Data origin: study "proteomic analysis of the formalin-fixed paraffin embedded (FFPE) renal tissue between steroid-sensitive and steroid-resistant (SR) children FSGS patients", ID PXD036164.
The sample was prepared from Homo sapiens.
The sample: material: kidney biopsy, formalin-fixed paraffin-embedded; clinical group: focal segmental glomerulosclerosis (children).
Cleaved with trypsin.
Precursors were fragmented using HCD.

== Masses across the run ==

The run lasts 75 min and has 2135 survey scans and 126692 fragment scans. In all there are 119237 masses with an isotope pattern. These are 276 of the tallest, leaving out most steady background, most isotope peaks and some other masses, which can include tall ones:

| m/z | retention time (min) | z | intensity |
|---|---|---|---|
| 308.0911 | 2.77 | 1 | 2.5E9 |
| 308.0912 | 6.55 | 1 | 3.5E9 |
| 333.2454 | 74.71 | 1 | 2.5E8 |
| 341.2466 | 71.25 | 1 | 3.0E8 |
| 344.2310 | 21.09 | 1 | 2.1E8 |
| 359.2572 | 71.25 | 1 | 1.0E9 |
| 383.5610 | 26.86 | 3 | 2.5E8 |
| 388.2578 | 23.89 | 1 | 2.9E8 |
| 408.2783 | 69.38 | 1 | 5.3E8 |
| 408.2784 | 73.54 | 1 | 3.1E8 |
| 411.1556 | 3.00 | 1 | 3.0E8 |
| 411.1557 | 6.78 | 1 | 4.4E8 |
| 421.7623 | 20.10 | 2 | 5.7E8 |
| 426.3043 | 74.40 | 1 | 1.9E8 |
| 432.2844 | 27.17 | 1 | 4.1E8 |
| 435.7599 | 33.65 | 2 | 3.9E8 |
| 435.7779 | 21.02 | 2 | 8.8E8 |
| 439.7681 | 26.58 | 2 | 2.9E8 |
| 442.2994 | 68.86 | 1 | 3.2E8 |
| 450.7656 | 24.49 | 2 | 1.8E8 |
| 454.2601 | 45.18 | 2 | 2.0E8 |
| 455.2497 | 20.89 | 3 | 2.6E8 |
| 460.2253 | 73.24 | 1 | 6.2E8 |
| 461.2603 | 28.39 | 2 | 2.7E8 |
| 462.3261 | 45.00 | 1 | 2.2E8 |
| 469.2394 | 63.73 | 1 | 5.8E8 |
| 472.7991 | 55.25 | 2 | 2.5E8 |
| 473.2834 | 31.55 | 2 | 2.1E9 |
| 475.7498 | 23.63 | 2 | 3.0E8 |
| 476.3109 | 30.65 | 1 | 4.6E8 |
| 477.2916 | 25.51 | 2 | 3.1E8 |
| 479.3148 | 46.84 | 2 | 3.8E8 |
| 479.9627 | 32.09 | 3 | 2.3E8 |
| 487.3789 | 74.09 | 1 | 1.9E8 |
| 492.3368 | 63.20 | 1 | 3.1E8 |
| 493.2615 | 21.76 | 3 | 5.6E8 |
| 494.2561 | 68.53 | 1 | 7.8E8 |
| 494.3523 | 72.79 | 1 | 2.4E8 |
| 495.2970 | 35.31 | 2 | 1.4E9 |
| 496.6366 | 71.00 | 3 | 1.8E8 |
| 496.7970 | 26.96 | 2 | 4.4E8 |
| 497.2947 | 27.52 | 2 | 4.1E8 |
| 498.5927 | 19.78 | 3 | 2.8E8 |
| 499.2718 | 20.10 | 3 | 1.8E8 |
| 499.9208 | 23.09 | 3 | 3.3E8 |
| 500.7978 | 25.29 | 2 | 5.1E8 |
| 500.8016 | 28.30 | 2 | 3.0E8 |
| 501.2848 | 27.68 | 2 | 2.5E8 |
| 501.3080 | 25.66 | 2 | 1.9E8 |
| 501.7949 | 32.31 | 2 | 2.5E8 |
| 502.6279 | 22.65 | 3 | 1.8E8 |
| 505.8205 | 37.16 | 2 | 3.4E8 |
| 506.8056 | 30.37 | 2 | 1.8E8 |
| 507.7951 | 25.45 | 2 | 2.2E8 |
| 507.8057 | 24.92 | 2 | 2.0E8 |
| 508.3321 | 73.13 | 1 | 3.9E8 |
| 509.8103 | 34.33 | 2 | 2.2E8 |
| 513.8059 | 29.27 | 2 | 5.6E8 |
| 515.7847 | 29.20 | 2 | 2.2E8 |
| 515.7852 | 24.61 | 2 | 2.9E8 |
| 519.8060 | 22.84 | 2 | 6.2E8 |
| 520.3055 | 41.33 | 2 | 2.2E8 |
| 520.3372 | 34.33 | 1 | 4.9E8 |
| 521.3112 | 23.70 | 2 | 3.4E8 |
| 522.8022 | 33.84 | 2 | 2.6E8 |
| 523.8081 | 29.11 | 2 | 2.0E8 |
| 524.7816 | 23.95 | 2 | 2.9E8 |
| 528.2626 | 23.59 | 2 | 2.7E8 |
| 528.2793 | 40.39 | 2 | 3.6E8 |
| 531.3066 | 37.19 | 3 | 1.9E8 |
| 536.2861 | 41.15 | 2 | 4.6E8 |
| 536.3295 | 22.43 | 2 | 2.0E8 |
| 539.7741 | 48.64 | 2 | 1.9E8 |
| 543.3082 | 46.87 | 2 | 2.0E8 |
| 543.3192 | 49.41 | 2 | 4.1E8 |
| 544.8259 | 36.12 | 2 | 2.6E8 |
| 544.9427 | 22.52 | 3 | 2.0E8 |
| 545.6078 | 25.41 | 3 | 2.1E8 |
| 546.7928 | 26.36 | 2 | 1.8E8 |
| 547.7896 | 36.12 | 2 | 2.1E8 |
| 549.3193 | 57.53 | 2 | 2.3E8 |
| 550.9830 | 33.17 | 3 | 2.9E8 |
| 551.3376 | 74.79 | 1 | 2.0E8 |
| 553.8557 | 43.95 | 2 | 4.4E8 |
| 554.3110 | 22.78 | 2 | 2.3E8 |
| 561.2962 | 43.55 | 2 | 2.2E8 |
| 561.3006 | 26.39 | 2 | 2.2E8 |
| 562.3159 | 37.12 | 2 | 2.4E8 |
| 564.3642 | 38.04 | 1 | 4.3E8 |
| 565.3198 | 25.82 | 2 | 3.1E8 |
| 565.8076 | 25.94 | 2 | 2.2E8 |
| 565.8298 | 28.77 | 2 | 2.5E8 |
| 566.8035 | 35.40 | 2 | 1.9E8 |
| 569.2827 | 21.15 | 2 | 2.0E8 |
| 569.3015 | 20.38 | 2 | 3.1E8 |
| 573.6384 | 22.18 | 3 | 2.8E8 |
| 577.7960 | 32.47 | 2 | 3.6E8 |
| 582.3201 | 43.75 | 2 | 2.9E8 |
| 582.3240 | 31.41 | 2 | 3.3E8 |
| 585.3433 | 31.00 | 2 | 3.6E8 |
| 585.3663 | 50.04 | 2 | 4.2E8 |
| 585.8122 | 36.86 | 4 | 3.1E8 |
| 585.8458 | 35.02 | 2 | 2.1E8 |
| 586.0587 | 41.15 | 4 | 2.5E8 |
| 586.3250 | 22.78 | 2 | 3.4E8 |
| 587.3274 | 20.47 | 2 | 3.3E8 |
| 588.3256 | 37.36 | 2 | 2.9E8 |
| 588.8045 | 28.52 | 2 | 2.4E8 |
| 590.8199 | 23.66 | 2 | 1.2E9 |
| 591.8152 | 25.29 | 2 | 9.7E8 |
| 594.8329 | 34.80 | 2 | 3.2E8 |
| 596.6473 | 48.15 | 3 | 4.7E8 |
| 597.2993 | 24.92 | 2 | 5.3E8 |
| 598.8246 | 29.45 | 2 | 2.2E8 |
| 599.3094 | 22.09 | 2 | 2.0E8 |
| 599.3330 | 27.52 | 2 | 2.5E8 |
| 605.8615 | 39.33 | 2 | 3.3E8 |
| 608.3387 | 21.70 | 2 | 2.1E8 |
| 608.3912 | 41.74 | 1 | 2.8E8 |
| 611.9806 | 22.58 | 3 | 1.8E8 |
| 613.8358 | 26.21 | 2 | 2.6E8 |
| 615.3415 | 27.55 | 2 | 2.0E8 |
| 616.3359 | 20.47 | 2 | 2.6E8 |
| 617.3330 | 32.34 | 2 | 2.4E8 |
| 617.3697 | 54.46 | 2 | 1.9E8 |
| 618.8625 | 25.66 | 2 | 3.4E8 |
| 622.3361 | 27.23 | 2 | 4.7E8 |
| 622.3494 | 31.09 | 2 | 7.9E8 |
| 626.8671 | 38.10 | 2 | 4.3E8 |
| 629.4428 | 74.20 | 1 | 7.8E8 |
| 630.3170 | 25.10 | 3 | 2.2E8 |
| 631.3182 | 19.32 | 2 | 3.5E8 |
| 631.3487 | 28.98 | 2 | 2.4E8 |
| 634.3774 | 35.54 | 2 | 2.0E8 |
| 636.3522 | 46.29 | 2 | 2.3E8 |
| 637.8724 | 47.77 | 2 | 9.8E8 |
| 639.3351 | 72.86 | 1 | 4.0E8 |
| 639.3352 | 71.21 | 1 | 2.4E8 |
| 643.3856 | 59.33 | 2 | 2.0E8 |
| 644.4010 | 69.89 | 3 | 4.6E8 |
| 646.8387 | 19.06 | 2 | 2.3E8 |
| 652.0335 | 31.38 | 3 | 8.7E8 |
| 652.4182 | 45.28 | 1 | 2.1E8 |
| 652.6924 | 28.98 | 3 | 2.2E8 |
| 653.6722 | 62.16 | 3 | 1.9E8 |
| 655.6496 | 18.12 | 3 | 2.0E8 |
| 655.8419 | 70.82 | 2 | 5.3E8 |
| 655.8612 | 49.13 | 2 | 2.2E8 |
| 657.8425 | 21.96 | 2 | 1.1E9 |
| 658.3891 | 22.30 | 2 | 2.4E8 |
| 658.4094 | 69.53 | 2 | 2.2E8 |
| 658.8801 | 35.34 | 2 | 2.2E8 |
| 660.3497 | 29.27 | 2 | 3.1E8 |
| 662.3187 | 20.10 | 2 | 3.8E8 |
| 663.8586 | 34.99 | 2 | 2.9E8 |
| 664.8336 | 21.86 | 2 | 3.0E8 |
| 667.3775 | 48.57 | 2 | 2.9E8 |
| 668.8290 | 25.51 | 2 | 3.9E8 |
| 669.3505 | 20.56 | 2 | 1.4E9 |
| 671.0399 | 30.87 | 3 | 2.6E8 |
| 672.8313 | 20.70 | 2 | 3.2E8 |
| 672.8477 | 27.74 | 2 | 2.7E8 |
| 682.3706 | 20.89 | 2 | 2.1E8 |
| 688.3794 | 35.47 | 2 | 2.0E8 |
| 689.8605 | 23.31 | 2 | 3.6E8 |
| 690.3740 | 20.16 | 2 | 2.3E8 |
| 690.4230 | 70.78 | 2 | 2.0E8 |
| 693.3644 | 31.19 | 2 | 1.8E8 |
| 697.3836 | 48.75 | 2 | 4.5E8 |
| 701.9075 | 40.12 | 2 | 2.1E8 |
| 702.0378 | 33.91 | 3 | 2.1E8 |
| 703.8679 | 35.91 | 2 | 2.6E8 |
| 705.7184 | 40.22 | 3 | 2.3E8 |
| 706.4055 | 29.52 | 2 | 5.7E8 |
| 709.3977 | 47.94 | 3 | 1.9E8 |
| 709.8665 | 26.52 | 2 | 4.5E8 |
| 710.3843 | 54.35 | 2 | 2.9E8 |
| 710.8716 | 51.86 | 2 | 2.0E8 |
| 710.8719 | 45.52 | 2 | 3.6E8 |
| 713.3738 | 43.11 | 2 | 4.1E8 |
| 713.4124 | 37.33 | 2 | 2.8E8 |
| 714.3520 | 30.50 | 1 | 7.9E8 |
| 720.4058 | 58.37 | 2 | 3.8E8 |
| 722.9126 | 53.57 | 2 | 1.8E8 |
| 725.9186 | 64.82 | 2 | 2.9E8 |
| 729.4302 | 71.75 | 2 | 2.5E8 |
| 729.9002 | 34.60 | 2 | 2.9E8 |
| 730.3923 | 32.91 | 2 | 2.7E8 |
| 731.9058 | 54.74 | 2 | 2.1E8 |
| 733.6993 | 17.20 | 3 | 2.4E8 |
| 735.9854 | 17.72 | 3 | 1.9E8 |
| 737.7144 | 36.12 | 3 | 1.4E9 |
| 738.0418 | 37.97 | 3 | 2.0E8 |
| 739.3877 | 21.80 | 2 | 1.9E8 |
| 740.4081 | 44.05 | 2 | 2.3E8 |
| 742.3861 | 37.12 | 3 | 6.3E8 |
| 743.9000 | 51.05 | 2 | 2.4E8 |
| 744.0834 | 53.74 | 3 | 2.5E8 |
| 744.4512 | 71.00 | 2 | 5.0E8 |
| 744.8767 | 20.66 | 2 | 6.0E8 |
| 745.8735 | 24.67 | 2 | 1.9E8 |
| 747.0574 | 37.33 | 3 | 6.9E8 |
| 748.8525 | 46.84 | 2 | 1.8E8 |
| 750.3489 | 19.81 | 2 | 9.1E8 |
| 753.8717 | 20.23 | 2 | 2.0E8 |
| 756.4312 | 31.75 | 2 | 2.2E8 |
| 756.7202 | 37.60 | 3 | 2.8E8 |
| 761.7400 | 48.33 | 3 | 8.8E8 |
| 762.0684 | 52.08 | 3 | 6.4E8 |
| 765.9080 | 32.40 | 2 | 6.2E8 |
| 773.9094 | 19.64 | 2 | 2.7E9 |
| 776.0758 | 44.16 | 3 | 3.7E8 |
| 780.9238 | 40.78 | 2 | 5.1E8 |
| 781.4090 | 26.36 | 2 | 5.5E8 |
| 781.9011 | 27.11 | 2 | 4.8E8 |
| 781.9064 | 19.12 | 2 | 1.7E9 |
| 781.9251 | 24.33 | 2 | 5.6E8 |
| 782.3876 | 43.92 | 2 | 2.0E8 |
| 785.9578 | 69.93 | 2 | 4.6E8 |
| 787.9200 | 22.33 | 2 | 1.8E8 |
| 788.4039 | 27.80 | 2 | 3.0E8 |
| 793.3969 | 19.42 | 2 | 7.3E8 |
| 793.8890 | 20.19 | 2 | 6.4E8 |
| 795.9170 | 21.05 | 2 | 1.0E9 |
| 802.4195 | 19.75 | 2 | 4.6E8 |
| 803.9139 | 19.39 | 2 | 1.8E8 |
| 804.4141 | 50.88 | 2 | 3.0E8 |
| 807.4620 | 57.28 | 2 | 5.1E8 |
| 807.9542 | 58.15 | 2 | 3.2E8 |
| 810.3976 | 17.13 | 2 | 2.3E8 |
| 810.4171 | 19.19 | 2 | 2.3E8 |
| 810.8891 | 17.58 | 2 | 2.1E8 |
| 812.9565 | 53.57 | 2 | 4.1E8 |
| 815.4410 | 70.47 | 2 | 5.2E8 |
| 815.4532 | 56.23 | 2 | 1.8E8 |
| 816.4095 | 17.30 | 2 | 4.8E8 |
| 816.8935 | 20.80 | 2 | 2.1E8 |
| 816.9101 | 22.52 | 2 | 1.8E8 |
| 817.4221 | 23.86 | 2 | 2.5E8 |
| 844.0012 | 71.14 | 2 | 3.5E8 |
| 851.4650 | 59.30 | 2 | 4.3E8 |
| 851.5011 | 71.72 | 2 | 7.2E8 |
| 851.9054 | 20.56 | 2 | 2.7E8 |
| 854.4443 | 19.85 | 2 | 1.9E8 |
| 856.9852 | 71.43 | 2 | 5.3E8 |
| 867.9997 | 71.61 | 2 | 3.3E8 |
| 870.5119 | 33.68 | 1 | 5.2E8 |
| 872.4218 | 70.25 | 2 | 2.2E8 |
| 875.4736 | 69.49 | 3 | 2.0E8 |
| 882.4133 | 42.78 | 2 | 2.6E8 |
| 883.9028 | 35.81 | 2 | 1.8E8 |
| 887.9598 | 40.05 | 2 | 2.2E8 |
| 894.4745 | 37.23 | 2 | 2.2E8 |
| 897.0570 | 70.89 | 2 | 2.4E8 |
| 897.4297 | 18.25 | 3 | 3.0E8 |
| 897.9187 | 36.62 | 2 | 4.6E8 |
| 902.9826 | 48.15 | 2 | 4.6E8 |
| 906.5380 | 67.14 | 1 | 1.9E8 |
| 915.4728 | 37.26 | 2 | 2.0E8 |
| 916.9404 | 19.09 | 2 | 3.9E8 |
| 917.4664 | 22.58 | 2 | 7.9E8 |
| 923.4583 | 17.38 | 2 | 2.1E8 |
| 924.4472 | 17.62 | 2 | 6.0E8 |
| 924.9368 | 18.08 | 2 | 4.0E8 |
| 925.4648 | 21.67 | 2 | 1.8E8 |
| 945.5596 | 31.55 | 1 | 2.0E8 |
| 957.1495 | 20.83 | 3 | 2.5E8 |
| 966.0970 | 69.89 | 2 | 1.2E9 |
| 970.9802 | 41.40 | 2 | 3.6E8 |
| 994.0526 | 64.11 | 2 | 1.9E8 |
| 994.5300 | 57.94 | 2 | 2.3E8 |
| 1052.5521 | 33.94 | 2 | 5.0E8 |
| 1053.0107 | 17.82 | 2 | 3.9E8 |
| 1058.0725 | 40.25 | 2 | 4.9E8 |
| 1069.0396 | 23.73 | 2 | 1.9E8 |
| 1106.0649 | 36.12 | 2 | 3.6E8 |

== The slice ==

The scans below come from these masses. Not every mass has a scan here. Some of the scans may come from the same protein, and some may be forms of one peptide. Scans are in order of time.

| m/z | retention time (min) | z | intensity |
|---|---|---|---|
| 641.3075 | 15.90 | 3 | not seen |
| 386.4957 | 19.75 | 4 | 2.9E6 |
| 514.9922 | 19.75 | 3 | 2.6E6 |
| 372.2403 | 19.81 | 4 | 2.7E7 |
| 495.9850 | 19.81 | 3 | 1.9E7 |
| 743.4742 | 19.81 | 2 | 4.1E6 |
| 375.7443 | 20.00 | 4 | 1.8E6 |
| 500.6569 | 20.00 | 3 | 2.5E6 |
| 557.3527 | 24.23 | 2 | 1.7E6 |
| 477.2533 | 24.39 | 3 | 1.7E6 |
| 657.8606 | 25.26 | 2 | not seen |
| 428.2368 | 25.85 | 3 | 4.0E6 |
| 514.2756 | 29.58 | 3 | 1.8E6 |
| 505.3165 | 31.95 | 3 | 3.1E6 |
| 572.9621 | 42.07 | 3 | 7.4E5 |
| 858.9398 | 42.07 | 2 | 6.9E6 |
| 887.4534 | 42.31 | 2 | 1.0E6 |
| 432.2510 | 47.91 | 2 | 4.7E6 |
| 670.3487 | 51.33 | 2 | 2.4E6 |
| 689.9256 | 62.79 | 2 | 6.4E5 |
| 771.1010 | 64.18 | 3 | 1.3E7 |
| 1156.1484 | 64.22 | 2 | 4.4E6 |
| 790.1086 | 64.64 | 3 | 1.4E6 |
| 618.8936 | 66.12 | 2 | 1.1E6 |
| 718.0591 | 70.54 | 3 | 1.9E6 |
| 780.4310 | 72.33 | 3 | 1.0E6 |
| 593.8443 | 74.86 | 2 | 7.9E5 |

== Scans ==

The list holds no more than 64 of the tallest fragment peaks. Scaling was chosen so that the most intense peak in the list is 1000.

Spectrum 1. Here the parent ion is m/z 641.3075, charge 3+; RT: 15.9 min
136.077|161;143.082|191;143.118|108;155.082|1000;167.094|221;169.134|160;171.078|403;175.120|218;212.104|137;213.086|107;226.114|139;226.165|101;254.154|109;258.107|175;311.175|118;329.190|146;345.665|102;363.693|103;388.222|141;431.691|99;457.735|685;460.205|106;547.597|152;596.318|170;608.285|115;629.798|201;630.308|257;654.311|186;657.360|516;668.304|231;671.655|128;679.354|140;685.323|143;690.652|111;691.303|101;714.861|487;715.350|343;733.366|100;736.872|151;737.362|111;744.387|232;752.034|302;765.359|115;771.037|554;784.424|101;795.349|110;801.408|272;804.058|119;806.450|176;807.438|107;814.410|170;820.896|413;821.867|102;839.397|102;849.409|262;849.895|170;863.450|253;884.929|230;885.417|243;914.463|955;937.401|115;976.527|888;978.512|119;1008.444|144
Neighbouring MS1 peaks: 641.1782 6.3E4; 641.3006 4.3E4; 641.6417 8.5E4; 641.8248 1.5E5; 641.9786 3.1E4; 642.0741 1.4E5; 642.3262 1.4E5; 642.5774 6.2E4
Peptide: unknown

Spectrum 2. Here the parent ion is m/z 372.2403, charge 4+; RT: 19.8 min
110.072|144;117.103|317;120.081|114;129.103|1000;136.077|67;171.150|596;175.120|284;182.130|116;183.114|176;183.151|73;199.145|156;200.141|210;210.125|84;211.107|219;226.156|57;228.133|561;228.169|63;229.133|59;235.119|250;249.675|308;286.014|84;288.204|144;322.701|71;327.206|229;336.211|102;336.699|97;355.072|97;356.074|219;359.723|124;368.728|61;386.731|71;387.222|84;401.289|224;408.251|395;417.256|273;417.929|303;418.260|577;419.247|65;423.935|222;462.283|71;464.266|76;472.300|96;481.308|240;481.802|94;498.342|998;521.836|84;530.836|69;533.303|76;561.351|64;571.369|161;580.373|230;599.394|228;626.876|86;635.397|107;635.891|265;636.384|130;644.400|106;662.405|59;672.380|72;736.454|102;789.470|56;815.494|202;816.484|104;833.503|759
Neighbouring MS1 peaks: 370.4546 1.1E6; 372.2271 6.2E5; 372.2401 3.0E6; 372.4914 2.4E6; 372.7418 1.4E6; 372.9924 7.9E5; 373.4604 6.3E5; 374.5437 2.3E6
Peptide: VVQVVKPHTPLIR (very strong, 99%)
Protein: Alpha-ketoglutarate dehydrogenase component 4 (KGD4, P82909)
Peak identities:
mz,ion
110.072,immonium H
171.150,a2
175.120,y1
199.145,b2
200.141,int. VQ-CO
226.156,int. KP
228.133,int. VQ
235.119,int. PH
249.675,y4++
288.204,y2
327.206,b3
359.723,y6-H2O++
368.728,y6++
401.289,y3
408.251,y7-H2O++
417.256,y7++
462.283,int. VKPH
464.266,int. KPHT
472.300,y8-H2O++
481.308,y8++
498.342,y4
521.836,y9-H2O++
530.836,y9++
571.369,y10-H2O++
580.373,y10++
599.394,y5
635.397,y11-H2O++
635.891,y11-NH3++
644.400,y11++
736.454,y6
815.494,y7-H2O
816.484,y7-NH3
833.503,y7

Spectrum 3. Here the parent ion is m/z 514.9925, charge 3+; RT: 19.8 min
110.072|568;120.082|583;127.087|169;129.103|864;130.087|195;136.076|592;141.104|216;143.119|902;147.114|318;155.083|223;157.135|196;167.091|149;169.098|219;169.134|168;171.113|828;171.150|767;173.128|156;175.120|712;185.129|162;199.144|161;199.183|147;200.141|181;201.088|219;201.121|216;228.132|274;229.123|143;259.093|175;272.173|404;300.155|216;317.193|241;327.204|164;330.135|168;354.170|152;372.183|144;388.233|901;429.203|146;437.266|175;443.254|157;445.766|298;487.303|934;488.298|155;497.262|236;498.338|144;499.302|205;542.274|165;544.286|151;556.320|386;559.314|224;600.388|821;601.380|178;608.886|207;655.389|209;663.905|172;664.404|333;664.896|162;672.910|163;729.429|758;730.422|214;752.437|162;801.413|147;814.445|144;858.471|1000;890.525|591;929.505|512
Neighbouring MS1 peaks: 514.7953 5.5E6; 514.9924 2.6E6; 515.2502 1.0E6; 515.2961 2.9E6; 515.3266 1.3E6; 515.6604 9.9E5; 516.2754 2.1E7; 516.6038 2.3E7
Peptide: VVQVVKPH(+57.02)TPLIR (weak, 40%)
Protein: Alpha-ketoglutarate dehydrogenase component 4 (KGD4, P82909), if the peptide is right
Peak identities:
mz,ion
110.072,immonium H
171.150,a2
175.120,y1
199.144,b2
327.204,b3
388.233,y6-H2O++
445.766,y7++
498.338,y4
608.886,y10++
663.905,y11-H2O++
664.404,y11-NH3++
672.910,y11++
890.525,y7

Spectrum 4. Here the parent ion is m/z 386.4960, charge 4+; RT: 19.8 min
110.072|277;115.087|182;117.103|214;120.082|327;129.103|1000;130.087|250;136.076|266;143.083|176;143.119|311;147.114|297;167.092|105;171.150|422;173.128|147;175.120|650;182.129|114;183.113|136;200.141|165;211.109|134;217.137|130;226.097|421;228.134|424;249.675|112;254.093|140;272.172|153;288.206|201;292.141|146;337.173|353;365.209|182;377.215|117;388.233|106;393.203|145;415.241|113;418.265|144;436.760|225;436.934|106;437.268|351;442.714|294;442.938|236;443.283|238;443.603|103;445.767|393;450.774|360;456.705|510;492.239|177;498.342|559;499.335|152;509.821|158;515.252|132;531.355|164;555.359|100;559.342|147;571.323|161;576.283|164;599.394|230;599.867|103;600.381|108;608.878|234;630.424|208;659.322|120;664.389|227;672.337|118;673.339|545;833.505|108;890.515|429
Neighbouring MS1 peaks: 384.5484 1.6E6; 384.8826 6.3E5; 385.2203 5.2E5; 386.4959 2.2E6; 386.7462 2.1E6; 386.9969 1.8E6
Compared with scan 2, the neutral mass is about 57.02 Da heavier. The peaks in common include that scan's y1, y2, y4, y4++ and y5. Shifted by that mass, divided by the ion's charge: that scan's y7 to 890.515, y7++ to 445.767, y8++ to 509.821, y9++ to 559.342, y10++ to 608.878.
Peptide: VVQVVKPH(+57.02)TPLIR (moderate, 70%)
Protein: Alpha-ketoglutarate dehydrogenase component 4 (KGD4, P82909), if the peptide is right
Peak identities:
mz,ion
110.072,immonium H
171.150,a2
175.120,y1
249.675,y4++
288.206,y2
388.233,y6-H2O++
436.760,y7-H2O++
445.767,y7++
498.342,y4
509.821,y8++
559.342,y9++
599.394,y5
599.867,y10-H2O++
600.381,y10-NH3++
608.878,y10++
664.389,y11-NH3++
890.515,y7

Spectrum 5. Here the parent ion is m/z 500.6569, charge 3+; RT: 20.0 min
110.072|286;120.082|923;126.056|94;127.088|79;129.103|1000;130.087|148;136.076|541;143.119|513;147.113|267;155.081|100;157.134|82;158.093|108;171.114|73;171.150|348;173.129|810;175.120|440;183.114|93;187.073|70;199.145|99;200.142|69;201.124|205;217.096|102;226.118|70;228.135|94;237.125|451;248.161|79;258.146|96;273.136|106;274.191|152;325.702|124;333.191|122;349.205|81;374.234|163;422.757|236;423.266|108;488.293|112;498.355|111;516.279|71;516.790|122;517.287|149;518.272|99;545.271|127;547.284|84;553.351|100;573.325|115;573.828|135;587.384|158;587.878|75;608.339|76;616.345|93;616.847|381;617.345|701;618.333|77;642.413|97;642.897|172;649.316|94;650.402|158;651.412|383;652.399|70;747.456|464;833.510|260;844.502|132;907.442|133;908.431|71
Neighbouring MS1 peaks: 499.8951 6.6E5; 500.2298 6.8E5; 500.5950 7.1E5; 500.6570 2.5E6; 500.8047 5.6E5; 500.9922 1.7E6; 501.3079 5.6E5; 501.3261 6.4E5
Peptide: VVQVVK(+14.02)PHTPLIR (very weak, 35%)
Protein: Alpha-ketoglutarate dehydrogenase component 4 (KGD4, P82909), if the peptide is right
Peak identities:
mz,ion
110.072,immonium H
158.093,y1-NH3
171.150,a2
175.120,y1
199.145,b2
587.384,y10++
642.413,y11-H2O++
642.897,y11-NH3++
651.412,y11++
833.510,y7

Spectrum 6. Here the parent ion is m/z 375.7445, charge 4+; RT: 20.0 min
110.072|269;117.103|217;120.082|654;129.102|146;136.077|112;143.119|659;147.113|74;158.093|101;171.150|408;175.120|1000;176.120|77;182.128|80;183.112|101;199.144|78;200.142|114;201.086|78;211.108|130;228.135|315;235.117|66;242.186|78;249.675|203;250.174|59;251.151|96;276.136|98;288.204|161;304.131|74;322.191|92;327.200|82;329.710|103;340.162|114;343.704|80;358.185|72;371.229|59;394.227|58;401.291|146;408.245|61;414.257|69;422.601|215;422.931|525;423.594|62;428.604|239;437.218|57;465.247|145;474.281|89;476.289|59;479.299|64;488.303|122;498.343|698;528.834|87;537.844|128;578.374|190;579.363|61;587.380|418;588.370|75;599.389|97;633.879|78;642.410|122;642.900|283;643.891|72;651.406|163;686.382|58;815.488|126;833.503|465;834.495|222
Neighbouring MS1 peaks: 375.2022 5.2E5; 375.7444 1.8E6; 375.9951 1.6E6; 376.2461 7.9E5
Relative to scan 2, the neutral mass is about 14.02 Da heavier. Shared peaks include that scan's b3, y1, y2, y3, y4, y4++, y5 and y7. Moved by the same mass, divided by the ion's charge: that scan's y9++ to 537.844, y10++ to 587.380, y11++ to 651.406.
Peptide: VVQVVK(+14.02)PHTPLIR (strong, 90%)
Protein: Alpha-ketoglutarate dehydrogenase component 4 (KGD4, P82909)
Peak identities:
mz,ion
110.072,immonium H
158.093,y1-NH3
171.150,a2
175.120,y1
199.144,b2
200.142,int. VQ-CO
228.135,int. VQ
242.186,int. VK(+14.02)
249.675,y4++
288.204,y2
327.200,b3
401.291,y3
408.245,y7-H2O++
479.299,y8-H2O++
488.303,y8++
498.343,y4
528.834,y9-H2O++
537.844,y9++
578.374,y10-H2O++
587.380,y10++
599.389,y5
642.410,y11-H2O++
642.900,y11-NH3++
651.406,y11++
815.488,y7-H2O
833.503,y7

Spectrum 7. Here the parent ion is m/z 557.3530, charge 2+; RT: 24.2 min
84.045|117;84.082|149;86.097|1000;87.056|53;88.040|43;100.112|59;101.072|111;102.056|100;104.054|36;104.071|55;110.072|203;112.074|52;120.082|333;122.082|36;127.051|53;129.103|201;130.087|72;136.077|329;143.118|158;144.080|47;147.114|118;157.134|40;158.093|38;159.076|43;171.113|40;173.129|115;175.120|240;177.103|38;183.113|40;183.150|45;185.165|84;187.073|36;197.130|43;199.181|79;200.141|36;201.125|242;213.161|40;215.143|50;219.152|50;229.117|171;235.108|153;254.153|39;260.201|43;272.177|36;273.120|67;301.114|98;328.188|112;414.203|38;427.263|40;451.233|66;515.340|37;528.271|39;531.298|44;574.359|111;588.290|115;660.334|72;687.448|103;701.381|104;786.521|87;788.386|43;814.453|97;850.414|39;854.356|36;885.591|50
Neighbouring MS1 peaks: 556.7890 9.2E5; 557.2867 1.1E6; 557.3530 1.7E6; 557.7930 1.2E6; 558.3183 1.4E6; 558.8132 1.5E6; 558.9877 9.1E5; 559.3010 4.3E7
Peptide: DIVVLGVEK(+14.02)K (weak, 60%); or DIVVLGVE(+14.02)KK (very weak, 25%)
Protein: Proteasome subunit alpha type-7 (PSMA7, O14818)
Peak identities, taking the likeliest candidate:
mz,ion
84.045,immonium E-H2O
84.082,immonium K-NH3
86.097,immonium L/I
88.040,a1
102.056,immonium E
129.103,y1-H2O
130.087,y1-NH3
147.114,y1
201.125,a2
229.117,b2
328.188,b3
427.263,b4
574.359,y5
687.448,y6
786.521,y7
885.591,y8

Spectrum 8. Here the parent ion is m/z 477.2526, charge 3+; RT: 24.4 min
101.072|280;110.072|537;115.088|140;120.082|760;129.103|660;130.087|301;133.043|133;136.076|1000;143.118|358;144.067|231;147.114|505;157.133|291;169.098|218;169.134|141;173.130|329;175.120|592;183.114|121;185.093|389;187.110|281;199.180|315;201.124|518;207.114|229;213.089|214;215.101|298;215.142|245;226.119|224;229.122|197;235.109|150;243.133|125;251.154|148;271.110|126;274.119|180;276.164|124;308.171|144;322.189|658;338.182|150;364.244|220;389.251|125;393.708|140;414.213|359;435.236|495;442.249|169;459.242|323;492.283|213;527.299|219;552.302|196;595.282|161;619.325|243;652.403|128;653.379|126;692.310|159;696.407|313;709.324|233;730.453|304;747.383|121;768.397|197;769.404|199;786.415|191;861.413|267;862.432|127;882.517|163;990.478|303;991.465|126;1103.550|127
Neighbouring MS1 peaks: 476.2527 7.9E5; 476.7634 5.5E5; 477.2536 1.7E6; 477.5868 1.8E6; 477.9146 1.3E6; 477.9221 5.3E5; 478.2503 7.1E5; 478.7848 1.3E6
Peptide: DPYATSVGHLIEK (strong, 90%)
Protein: TOM1-like protein 1 (TOM1L1, O75674)
Peak identities:
mz,ion
110.072,immonium H
129.103,y1-H2O
130.087,y1-NH3
136.076,immonium Y
147.114,y1
185.093,a2
213.089,b2
492.283,y9++
696.407,y6
882.517,y8

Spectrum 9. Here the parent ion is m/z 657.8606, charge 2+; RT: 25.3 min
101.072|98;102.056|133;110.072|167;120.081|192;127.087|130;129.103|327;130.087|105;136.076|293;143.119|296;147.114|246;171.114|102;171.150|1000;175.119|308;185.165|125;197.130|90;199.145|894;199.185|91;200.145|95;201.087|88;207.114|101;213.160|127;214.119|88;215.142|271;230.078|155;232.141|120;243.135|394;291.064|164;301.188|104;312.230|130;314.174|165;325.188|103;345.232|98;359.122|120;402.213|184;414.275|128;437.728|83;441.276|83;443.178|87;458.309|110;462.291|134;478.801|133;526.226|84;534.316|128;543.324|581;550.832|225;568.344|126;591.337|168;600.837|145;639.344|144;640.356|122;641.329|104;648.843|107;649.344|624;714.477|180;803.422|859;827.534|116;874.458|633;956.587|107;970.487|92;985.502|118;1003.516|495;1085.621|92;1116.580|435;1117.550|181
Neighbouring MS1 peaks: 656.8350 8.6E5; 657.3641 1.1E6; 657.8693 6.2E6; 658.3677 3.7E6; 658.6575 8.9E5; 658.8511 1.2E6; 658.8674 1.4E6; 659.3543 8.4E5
Peptide: NDEELNK(+14.02)LLGR (strong, 85%)
Protein: Histone H2A type 1-C (H2AC6, Q93077) (or a close relative)
Peak identities:
mz,ion
102.056,immonium E
175.119,y1
230.078,b2
232.141,y2
359.122,b3
414.275,y7++
441.276,y4-NH3
458.309,y4
478.801,y8++
534.316,y9-H2O++
543.324,y9++
600.837,y10++
648.843,precursor-H2O++
649.344,precursor-NH3++
827.534,y7
956.587,y8
970.487,b8
1085.621,y9

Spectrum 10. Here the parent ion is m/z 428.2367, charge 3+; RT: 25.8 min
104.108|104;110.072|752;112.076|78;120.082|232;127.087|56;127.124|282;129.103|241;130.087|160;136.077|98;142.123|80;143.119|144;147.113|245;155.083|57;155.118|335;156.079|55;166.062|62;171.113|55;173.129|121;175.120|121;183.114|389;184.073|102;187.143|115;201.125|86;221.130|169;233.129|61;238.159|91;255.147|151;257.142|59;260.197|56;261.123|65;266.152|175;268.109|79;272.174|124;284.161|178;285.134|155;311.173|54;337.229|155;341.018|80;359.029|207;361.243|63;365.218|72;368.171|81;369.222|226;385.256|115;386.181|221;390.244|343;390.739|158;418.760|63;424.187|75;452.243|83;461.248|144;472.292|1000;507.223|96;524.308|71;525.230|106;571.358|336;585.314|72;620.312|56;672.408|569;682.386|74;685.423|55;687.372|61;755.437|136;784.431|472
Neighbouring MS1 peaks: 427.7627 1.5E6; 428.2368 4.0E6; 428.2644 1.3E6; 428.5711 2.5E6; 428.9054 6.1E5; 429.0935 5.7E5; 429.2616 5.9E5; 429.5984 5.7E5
Peptide: ITFHPYYTIK (very strong, 99%)
Protein: Cytochrome b (MT-CYB, P00156)
Peak identities:
mz,ion
110.072,immonium H
120.082,immonium F
129.103,y1-H2O
130.087,y1-NH3
136.077,immonium Y
147.113,y1
187.143,a2
260.197,y2
361.243,y3
368.171,int. TFH-H2O
386.181,int. TFH
424.187,int. PYY
452.243,y7-H2O++
461.248,y7++
524.308,y4
585.314,y9++
687.372,y5
784.431,y6

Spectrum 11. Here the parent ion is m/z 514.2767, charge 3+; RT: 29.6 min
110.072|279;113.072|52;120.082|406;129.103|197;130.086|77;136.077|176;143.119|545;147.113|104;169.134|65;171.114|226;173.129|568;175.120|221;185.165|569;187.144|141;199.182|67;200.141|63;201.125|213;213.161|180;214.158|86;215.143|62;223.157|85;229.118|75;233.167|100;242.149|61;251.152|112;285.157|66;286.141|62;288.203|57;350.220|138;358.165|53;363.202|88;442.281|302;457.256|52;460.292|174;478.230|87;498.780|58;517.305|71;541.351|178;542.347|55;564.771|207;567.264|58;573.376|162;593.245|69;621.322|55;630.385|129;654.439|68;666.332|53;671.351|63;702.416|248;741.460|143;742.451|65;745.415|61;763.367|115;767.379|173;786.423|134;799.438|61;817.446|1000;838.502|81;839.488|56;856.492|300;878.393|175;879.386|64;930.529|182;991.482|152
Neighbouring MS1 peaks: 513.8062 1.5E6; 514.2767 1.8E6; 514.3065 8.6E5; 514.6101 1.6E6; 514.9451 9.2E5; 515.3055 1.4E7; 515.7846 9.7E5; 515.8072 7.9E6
Peptide: TVVLHIDGLDDTSR (very strong, 99%)
Protein: Armadillo repeat-containing protein 1 (ARMC1, Q9NVT9)
Peak identities:
mz,ion
110.072,immonium H
173.129,a2
175.120,y1
201.125,b2
350.220,int. VLH
363.202,y3
478.230,y4
564.771,y10++
621.322,y11++
763.367,y7
878.393,y8
991.482,y9
Likely also present: AVDSLVPIGR/2 at m/z 513.81, with b2 171.114, b3 286.141, y4 442.281, y5 541.351, y6 654.439, y8 856.492

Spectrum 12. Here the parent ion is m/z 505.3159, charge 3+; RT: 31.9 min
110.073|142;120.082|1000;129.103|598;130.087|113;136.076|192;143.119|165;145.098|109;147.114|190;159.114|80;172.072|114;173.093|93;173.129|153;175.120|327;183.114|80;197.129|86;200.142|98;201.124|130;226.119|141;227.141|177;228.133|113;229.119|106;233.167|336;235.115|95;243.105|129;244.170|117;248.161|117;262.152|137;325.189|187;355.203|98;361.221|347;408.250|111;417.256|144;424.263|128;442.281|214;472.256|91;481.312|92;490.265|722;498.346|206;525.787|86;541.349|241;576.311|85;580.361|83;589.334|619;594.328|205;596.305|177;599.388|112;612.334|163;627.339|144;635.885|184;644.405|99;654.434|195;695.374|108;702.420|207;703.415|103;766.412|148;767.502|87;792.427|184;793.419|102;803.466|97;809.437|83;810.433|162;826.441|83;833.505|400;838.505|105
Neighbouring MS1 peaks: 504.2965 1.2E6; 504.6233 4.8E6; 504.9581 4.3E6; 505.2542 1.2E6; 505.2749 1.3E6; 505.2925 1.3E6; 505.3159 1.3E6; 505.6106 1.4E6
Relative to scan 2, this peptide measures about 27.99 Da heavier. Shared peaks include scan 2's y1, y4, y5, y7, y7++, y10++ and y11++. Shifted by that mass: that scan's b2 to 227.141, b3 to 355.203.
Peptide: (+27.99)-VVQVVKPHTPLIR (moderate, 75%)
Protein: Alpha-ketoglutarate dehydrogenase component 4 (KGD4, P82909), if the peptide is right
Peak identities:
mz,ion
110.073,immonium H
175.120,y1
227.141,b2
355.203,b3
408.250,y7-H2O++
417.256,y7++
481.312,y4-NH3
498.346,y4
580.361,y10++
599.388,y5
635.885,y11-NH3++
644.405,y11++
833.505,y7

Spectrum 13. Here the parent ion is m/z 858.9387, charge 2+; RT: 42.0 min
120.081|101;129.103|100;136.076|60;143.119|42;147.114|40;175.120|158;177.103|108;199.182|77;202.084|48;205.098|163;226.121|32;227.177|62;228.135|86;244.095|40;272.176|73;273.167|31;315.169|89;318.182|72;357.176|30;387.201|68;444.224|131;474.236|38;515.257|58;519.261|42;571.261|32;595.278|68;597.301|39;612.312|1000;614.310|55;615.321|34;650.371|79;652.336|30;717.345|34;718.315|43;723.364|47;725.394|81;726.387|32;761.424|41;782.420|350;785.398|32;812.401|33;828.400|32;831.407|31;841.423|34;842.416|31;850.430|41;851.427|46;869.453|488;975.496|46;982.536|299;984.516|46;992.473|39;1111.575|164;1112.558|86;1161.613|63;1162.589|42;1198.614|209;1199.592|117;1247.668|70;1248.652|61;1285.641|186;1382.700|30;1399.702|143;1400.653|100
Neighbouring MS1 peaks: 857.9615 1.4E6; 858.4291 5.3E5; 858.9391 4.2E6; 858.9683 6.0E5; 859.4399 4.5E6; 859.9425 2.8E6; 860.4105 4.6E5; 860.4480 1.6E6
Peptide: GFLNSSELSGLPAGPDR (very strong, 99%)
Protein: Elongation factor Ts, mitochondrial (TSFM, P43897)
Peak identities:
mz,ion
120.081,immonium F
175.120,y1
177.103,a2
202.084,int. NS
205.098,b2
226.121,int. PAG
228.135,int. LN
315.169,int. LNS
318.182,b3
387.201,y3
444.224,y4
515.257,y5
519.261,b5
612.312,y6
718.315,b7-NH3
725.394,y7
782.420,y8
850.430,precursor-NH3++
869.453,y9
982.536,y10
992.473,b10
1111.575,y11
1198.614,y12
1285.641,y13
1399.702,y14

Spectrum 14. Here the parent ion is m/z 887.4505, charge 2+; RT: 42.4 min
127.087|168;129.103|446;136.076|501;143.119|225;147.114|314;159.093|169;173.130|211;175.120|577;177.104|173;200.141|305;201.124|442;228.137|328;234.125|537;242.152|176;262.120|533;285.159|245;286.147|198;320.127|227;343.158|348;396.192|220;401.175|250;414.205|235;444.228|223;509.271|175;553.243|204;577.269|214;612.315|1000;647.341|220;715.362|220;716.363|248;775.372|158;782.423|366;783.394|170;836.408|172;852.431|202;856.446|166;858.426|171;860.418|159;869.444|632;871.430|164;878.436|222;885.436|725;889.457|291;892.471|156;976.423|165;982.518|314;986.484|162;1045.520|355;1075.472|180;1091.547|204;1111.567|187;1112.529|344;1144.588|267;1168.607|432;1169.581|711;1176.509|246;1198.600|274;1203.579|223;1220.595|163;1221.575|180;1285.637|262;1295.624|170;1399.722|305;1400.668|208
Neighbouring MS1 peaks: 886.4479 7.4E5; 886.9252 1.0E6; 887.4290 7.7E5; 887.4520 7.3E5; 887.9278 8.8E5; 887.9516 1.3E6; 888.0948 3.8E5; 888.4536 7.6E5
Relative to scan 13, the neutral mass is about 57.02 Da heavier. Recurring here: scan 13's y4, y6, y8, y9, y10, y11, y12 and y13. Shifted by that mass: that scan's b2 to 262.120.
Peptide: (+57.02)-GFLNSSELSGLPAGPDR (moderate, 65%)
Protein: Elongation factor Ts, mitochondrial (TSFM, P43897), if the peptide is right
Peak identities:
mz,ion
175.120,y1
234.125,a2
262.120,b2
444.228,y4
612.315,y6
782.423,y8
852.431,y9-NH3
869.444,y9
878.436,precursor-H2O++
982.518,y10
1111.567,y11
1198.600,y12
1285.637,y13

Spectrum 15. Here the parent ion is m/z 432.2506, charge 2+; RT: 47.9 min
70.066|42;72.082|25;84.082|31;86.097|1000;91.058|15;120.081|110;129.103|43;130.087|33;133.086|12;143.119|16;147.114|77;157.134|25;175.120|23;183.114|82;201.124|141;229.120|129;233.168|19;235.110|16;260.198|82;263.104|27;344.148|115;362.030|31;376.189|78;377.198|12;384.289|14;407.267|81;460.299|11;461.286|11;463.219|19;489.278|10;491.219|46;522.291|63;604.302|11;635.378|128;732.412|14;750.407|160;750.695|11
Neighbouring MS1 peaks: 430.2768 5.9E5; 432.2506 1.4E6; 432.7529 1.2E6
Peptide: LDDLFLK (moderate, 65%); or LDLDFLK (very weak, 25%)
Protein: Leucine-rich PPR motif-containing protein, mitochondrial (LRPPRC, P42704), if the peptide is right
Peak identities, taking the likeliest candidate:
mz,ion
84.082,immonium K-NH3
86.097,immonium L/I
120.081,immonium F
129.103,y1-H2O
130.087,y1-NH3
147.114,y1
201.124,a2
229.120,b2
260.198,y2
344.148,b3
376.189,int. DLF
407.267,y3
491.219,int. DDLF
604.302,b5
635.378,y5
750.407,y6

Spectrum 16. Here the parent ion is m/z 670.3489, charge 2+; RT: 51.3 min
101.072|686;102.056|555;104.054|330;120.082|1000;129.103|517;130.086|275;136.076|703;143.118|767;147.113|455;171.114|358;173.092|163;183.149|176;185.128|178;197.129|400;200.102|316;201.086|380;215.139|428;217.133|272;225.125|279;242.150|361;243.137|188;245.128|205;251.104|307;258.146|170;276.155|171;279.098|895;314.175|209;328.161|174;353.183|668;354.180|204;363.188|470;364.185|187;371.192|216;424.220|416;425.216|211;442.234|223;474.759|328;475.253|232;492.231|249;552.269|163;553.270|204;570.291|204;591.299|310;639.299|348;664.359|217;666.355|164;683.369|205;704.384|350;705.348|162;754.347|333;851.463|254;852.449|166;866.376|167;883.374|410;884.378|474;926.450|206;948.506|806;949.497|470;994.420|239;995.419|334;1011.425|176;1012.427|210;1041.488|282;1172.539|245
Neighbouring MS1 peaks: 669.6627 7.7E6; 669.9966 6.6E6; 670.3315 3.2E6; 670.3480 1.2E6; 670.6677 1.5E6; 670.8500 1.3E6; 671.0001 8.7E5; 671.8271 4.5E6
Peptide: YDLPFITDEVK (very strong, 98%)
Protein: Microsomal triglyceride transfer protein large subunit (MTTP, P55157)
Peak identities:
mz,ion
102.056,immonium E
120.082,immonium F
129.103,y1-H2O
130.086,y1-NH3
136.076,immonium Y
147.113,y1
251.104,a2
279.098,b2
364.185,a3
474.759,y8++
591.299,y5
704.384,y6
948.506,y8
Likely also present: ELQAQIAELQEDFESEK/3 at m/z 669.66, with y2 276.155, y3 363.188, b3 371.192, y4 492.231, b5 570.291, y5 639.299, y7 883.374, y8 1011.425

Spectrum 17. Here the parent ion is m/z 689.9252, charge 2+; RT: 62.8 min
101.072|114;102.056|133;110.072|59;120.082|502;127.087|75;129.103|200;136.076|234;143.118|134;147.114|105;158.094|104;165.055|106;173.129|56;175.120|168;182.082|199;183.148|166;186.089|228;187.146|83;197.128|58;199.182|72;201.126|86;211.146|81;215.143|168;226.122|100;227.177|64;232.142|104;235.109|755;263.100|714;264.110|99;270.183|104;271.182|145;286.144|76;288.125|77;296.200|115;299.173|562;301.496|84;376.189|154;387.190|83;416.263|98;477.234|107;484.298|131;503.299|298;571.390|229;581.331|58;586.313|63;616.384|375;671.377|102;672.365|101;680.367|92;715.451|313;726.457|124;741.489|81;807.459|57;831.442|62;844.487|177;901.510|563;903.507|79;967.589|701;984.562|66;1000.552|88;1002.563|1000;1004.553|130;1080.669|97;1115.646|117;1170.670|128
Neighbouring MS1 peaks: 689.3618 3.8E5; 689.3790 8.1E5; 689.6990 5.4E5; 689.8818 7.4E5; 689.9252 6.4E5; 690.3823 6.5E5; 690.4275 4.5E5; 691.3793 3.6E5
Peptide: unknown

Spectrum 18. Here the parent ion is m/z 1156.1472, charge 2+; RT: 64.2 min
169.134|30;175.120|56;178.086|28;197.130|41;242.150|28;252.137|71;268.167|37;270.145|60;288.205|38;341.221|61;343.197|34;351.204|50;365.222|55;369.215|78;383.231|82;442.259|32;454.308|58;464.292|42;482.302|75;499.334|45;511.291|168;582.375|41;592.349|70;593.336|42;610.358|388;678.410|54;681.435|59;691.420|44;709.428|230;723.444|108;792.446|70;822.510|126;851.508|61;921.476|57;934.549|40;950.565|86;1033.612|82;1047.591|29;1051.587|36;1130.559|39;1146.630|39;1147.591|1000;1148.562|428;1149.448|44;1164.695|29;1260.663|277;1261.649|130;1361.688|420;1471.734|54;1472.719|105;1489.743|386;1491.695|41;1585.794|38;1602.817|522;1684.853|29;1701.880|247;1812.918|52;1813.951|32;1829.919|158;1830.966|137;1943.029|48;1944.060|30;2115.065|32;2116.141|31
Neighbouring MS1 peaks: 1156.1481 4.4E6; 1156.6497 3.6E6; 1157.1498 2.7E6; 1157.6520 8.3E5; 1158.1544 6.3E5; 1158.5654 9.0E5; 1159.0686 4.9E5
Peptide: VPATLQVLQTLPEENYQVLR (very strong, 99%)
Protein: Rho GTPase-activating protein 1 (ARHGAP1, Q07960)
Peak identities:
mz,ion
169.134,a2
175.120,y1
197.130,b2
242.150,int. LQ
252.137,int. PAT-H2O
268.167,b3
270.145,int. PAT
288.205,y2
341.221,a4
343.197,int. TLQ
351.204,b4-H2O
369.215,b4
383.231,int. PATL
464.292,b5-H2O
482.302,b5
511.291,int. PATLQ
592.349,b6-H2O
593.336,b6-NH3
610.358,b6
681.435,a7
691.420,b7-H2O
709.428,b7
792.446,y6
822.510,b8
921.476,y7
950.565,b9
1033.612,b10-H2O
1130.559,y9-NH3
1147.591,y9
1164.695,b11
1260.663,y10
1361.688,y11
1471.734,y12-H2O
1472.719,y12-NH3
1489.743,y12
1585.794,y13-NH3
1602.817,y13
1812.918,y15-NH3
1943.029,y16

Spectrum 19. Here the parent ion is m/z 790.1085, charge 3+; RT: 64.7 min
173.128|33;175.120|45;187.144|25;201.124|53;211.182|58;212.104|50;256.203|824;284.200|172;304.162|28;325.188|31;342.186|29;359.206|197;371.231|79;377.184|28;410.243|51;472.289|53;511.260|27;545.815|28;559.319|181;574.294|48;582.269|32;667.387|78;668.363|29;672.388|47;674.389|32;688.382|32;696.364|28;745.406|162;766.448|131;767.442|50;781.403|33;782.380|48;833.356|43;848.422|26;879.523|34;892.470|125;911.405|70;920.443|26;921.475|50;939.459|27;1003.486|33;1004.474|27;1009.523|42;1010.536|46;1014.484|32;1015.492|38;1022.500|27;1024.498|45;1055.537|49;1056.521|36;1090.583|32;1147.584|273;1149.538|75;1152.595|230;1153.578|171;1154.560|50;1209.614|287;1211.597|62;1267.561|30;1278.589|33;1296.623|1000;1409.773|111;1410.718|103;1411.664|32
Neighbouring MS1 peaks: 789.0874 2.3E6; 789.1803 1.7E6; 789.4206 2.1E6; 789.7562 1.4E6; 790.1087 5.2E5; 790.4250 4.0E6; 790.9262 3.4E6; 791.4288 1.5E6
Peptide: (+57.02)-VPATLQVLQTLPEENYQVLR (weak, 40%)
Protein: Rho GTPase-activating protein 1 (ARHGAP1, Q07960), if the peptide is right
Peak identities:
mz,ion
175.120,y1
325.188,b3
574.294,y9++
667.387,b6
766.448,b7
879.523,b8
921.475,y7
1147.584,y9

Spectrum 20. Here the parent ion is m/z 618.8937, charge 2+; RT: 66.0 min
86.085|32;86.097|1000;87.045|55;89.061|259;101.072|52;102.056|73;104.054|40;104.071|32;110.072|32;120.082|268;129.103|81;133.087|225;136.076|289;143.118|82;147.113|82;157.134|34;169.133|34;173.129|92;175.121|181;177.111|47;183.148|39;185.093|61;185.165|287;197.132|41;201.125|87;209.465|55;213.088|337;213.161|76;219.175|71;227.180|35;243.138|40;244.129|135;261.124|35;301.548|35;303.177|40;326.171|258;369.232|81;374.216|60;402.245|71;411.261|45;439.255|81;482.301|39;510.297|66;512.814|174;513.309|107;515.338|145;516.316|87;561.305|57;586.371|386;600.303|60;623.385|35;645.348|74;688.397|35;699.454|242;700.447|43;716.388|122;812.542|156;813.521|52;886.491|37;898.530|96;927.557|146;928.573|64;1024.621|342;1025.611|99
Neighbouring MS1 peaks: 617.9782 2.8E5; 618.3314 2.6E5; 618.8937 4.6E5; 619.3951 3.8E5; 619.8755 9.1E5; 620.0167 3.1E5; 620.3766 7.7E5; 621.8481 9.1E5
Peptide: LVPDLLAIVQR (very strong, 99%)
Protein: HEAT repeat-containing protein 1 (HEATR1, Q9H583)
Peak identities:
mz,ion
86.097,immonium L/I
101.072,immonium Q
175.121,y1
185.093,int. PD-CO
185.165,a2
213.088,int. PD
213.161,b2
303.177,y2
326.171,int. PDL
402.245,y3
439.255,int. PDLL
510.297,int. PDLLA
512.814,y9++
515.338,y4
586.371,y5
699.454,y6
812.542,y7
927.557,y8
1024.621,y9

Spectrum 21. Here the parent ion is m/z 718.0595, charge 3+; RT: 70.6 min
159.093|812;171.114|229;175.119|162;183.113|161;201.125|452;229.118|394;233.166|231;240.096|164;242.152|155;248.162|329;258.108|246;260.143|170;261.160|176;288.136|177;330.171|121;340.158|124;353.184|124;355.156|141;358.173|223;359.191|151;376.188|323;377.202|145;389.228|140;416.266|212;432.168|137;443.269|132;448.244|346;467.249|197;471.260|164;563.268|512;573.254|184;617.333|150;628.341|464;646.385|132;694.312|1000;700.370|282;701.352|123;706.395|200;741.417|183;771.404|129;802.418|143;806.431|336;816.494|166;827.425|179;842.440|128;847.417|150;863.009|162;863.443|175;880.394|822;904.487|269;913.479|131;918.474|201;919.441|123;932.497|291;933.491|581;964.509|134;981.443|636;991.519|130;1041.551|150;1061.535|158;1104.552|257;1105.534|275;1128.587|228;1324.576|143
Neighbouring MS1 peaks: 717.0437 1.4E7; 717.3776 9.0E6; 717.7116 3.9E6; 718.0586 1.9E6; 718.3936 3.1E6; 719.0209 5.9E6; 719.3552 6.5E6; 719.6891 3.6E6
Peptide: AVEQLAEGLLSHYLPDLQR (very strong, 99%)
Protein: Biogenesis of lysosome-related organelles complex 1 subunit 6 (BLOC1S6, Q9UL45)
Peak identities:
mz,ion
171.114,b2
175.119,y1
416.266,y3
628.341,y5
706.395,y12++
741.417,y6
802.418,b15-H2O++
806.431,y14++
904.487,y7
918.474,y16-NH3++
991.519,y17++
1041.551,y8
1128.587,y9
Likely also present: EVFIQTLDDLTWMDAETK/3 at m/z 719.02, with b2 229.118, y2 248.162, b3 376.188, y3 377.202, y4 448.244, y5 563.268, b5 617.333, y6 694.312, y7 880.394, y8 981.443, y11 1324.576

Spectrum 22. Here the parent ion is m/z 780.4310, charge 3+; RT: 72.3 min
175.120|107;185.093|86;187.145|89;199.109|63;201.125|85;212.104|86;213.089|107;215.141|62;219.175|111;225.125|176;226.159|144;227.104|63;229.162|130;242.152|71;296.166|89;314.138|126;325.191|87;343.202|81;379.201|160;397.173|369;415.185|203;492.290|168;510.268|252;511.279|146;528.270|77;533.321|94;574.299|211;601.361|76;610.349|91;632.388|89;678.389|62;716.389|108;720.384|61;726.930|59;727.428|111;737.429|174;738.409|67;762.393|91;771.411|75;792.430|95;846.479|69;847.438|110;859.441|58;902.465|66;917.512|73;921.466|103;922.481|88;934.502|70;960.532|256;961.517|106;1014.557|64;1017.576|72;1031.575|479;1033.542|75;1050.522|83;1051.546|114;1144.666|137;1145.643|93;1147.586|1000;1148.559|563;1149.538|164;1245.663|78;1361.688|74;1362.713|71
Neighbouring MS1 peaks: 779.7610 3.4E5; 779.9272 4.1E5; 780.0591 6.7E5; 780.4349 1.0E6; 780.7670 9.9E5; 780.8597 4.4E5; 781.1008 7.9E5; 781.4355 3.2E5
Compared with scan 18, this peptide measures about 27.99 Da heavier. Recurring here: scan 18's y1, y6, y7, y9 and y11. Moved by the same mass: scan 18's b2 to 225.125, b3 to 296.166, b7 to 737.429.
Peptide: (+27.99)-VPATLQVLQTLPEENYQVLR (strong, 85%)
Protein: Rho GTPase-activating protein 1 (ARHGAP1, Q07960)
Peak identities:
mz,ion
175.120,y1
225.125,b2
296.166,b3
325.191,int. TLQ-H2O
343.202,int. TLQ
379.201,b4-H2O
492.290,b5-H2O
574.299,y9++
678.389,y5
720.384,b7-NH3
737.429,b7
792.430,y6
921.466,y7
960.532,b9-H2O
961.517,b9-NH3
1050.522,y8
1147.586,y9
1361.688,y11

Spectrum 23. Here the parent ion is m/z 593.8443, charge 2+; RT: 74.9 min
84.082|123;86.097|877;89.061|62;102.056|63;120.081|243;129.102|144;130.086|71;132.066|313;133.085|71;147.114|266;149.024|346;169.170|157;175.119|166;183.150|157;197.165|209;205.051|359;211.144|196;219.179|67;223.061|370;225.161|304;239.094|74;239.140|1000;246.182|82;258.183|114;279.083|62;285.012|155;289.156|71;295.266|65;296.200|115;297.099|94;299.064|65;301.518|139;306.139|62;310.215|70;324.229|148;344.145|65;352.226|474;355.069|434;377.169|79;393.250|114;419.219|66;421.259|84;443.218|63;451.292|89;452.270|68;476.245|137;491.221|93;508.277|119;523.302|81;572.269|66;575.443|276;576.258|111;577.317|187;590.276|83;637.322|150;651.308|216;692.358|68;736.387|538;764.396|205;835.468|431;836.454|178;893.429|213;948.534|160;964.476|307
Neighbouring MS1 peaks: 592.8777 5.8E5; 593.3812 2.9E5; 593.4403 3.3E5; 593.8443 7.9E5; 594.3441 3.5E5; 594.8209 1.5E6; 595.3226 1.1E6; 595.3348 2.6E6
Peptide: (+27.99)-LPLVVEDFVK (strong, 85%)
Protein: Glutamine amidotransferase-like class 1 domain-containing protein 1 (GATD1, Q8NB37)
Peak identities:
mz,ion
84.082,immonium K-NH3
86.097,immonium L/I
102.056,immonium E
120.081,immonium F
129.102,y1-H2O
130.086,y1-NH3
147.114,y1
211.144,a2
239.140,b2
246.182,y2
310.215,int. PLV
324.229,a3
344.145,int. VED
352.226,b3
393.250,y3
443.218,int. VVED
451.292,b4
508.277,y4
523.302,y9++
637.322,y5
736.387,y6
835.468,y7
948.534,y8

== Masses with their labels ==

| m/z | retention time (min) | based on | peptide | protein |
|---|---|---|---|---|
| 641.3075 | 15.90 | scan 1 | unknown | - |
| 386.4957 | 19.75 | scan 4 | VVQVVKPH(+57.02)TPLIR (uncertain) | KGD4, if the peptide is right |
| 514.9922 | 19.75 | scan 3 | VVQVVKPH(+57.02)TPLIR (only a guess) | KGD4, if the peptide is right |
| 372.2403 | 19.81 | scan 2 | VVQVVKPHTPLIR | KGD4 |
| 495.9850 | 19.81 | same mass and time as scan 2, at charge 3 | VVQVVKPHTPLIR | KGD4 |
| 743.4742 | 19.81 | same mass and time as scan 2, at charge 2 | VVQVVKPHTPLIR | KGD4 |
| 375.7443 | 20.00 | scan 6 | VVQVVK(+14.02)PHTPLIR | KGD4 |
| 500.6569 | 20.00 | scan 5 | VVQVVK(+14.02)PHTPLIR (only a guess) | KGD4, if the peptide is right |
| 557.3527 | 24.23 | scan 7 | DIVVLGVEK(+14.02)K (site uncertain) | PSMA7 |
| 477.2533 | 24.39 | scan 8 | DPYATSVGHLIEK | TOM1L1 |
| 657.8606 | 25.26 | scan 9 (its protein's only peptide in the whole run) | NDEELNK(+14.02)LLGR | H2AC6 (or a close relative) (rests on one peptide) |
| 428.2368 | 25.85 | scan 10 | ITFHPYYTIK | MT-CYB |
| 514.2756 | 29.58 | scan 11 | TVVLHIDGLDDTSR | ARMC1 |
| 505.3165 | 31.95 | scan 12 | (+27.99)-VVQVVKPHTPLIR (uncertain) | KGD4, if the peptide is right |
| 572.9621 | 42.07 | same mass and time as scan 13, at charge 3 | GFLNSSELSGLPAGPDR | TSFM |
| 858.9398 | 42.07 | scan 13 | GFLNSSELSGLPAGPDR | TSFM |
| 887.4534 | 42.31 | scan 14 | (+57.02)-GFLNSSELSGLPAGPDR (uncertain) | TSFM, if the peptide is right |
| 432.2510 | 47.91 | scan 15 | LDDLFLK (uncertain) | LRPPRC, if the peptide is right |
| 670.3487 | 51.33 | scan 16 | YDLPFITDEVK | MTTP |
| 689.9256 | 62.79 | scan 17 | unknown | - |
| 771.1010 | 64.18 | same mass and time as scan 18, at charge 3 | VPATLQVLQTLPEENYQVLR | ARHGAP1 |
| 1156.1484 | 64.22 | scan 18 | VPATLQVLQTLPEENYQVLR | ARHGAP1 |
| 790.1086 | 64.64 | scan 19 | (+57.02)-VPATLQVLQTLPEENYQVLR (only a guess) | ARHGAP1, if the peptide is right |
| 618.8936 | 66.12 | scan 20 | LVPDLLAIVQR | HEATR1 |
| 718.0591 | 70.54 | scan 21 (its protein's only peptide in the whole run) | AVEQLAEGLLSHYLPDLQR | BLOC1S6 (rests on one peptide) |
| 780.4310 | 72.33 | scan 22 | (+27.99)-VPATLQVLQTLPEENYQVLR | ARHGAP1 |
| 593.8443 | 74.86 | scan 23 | (+27.99)-LPLVVEDFVK | GATD1 |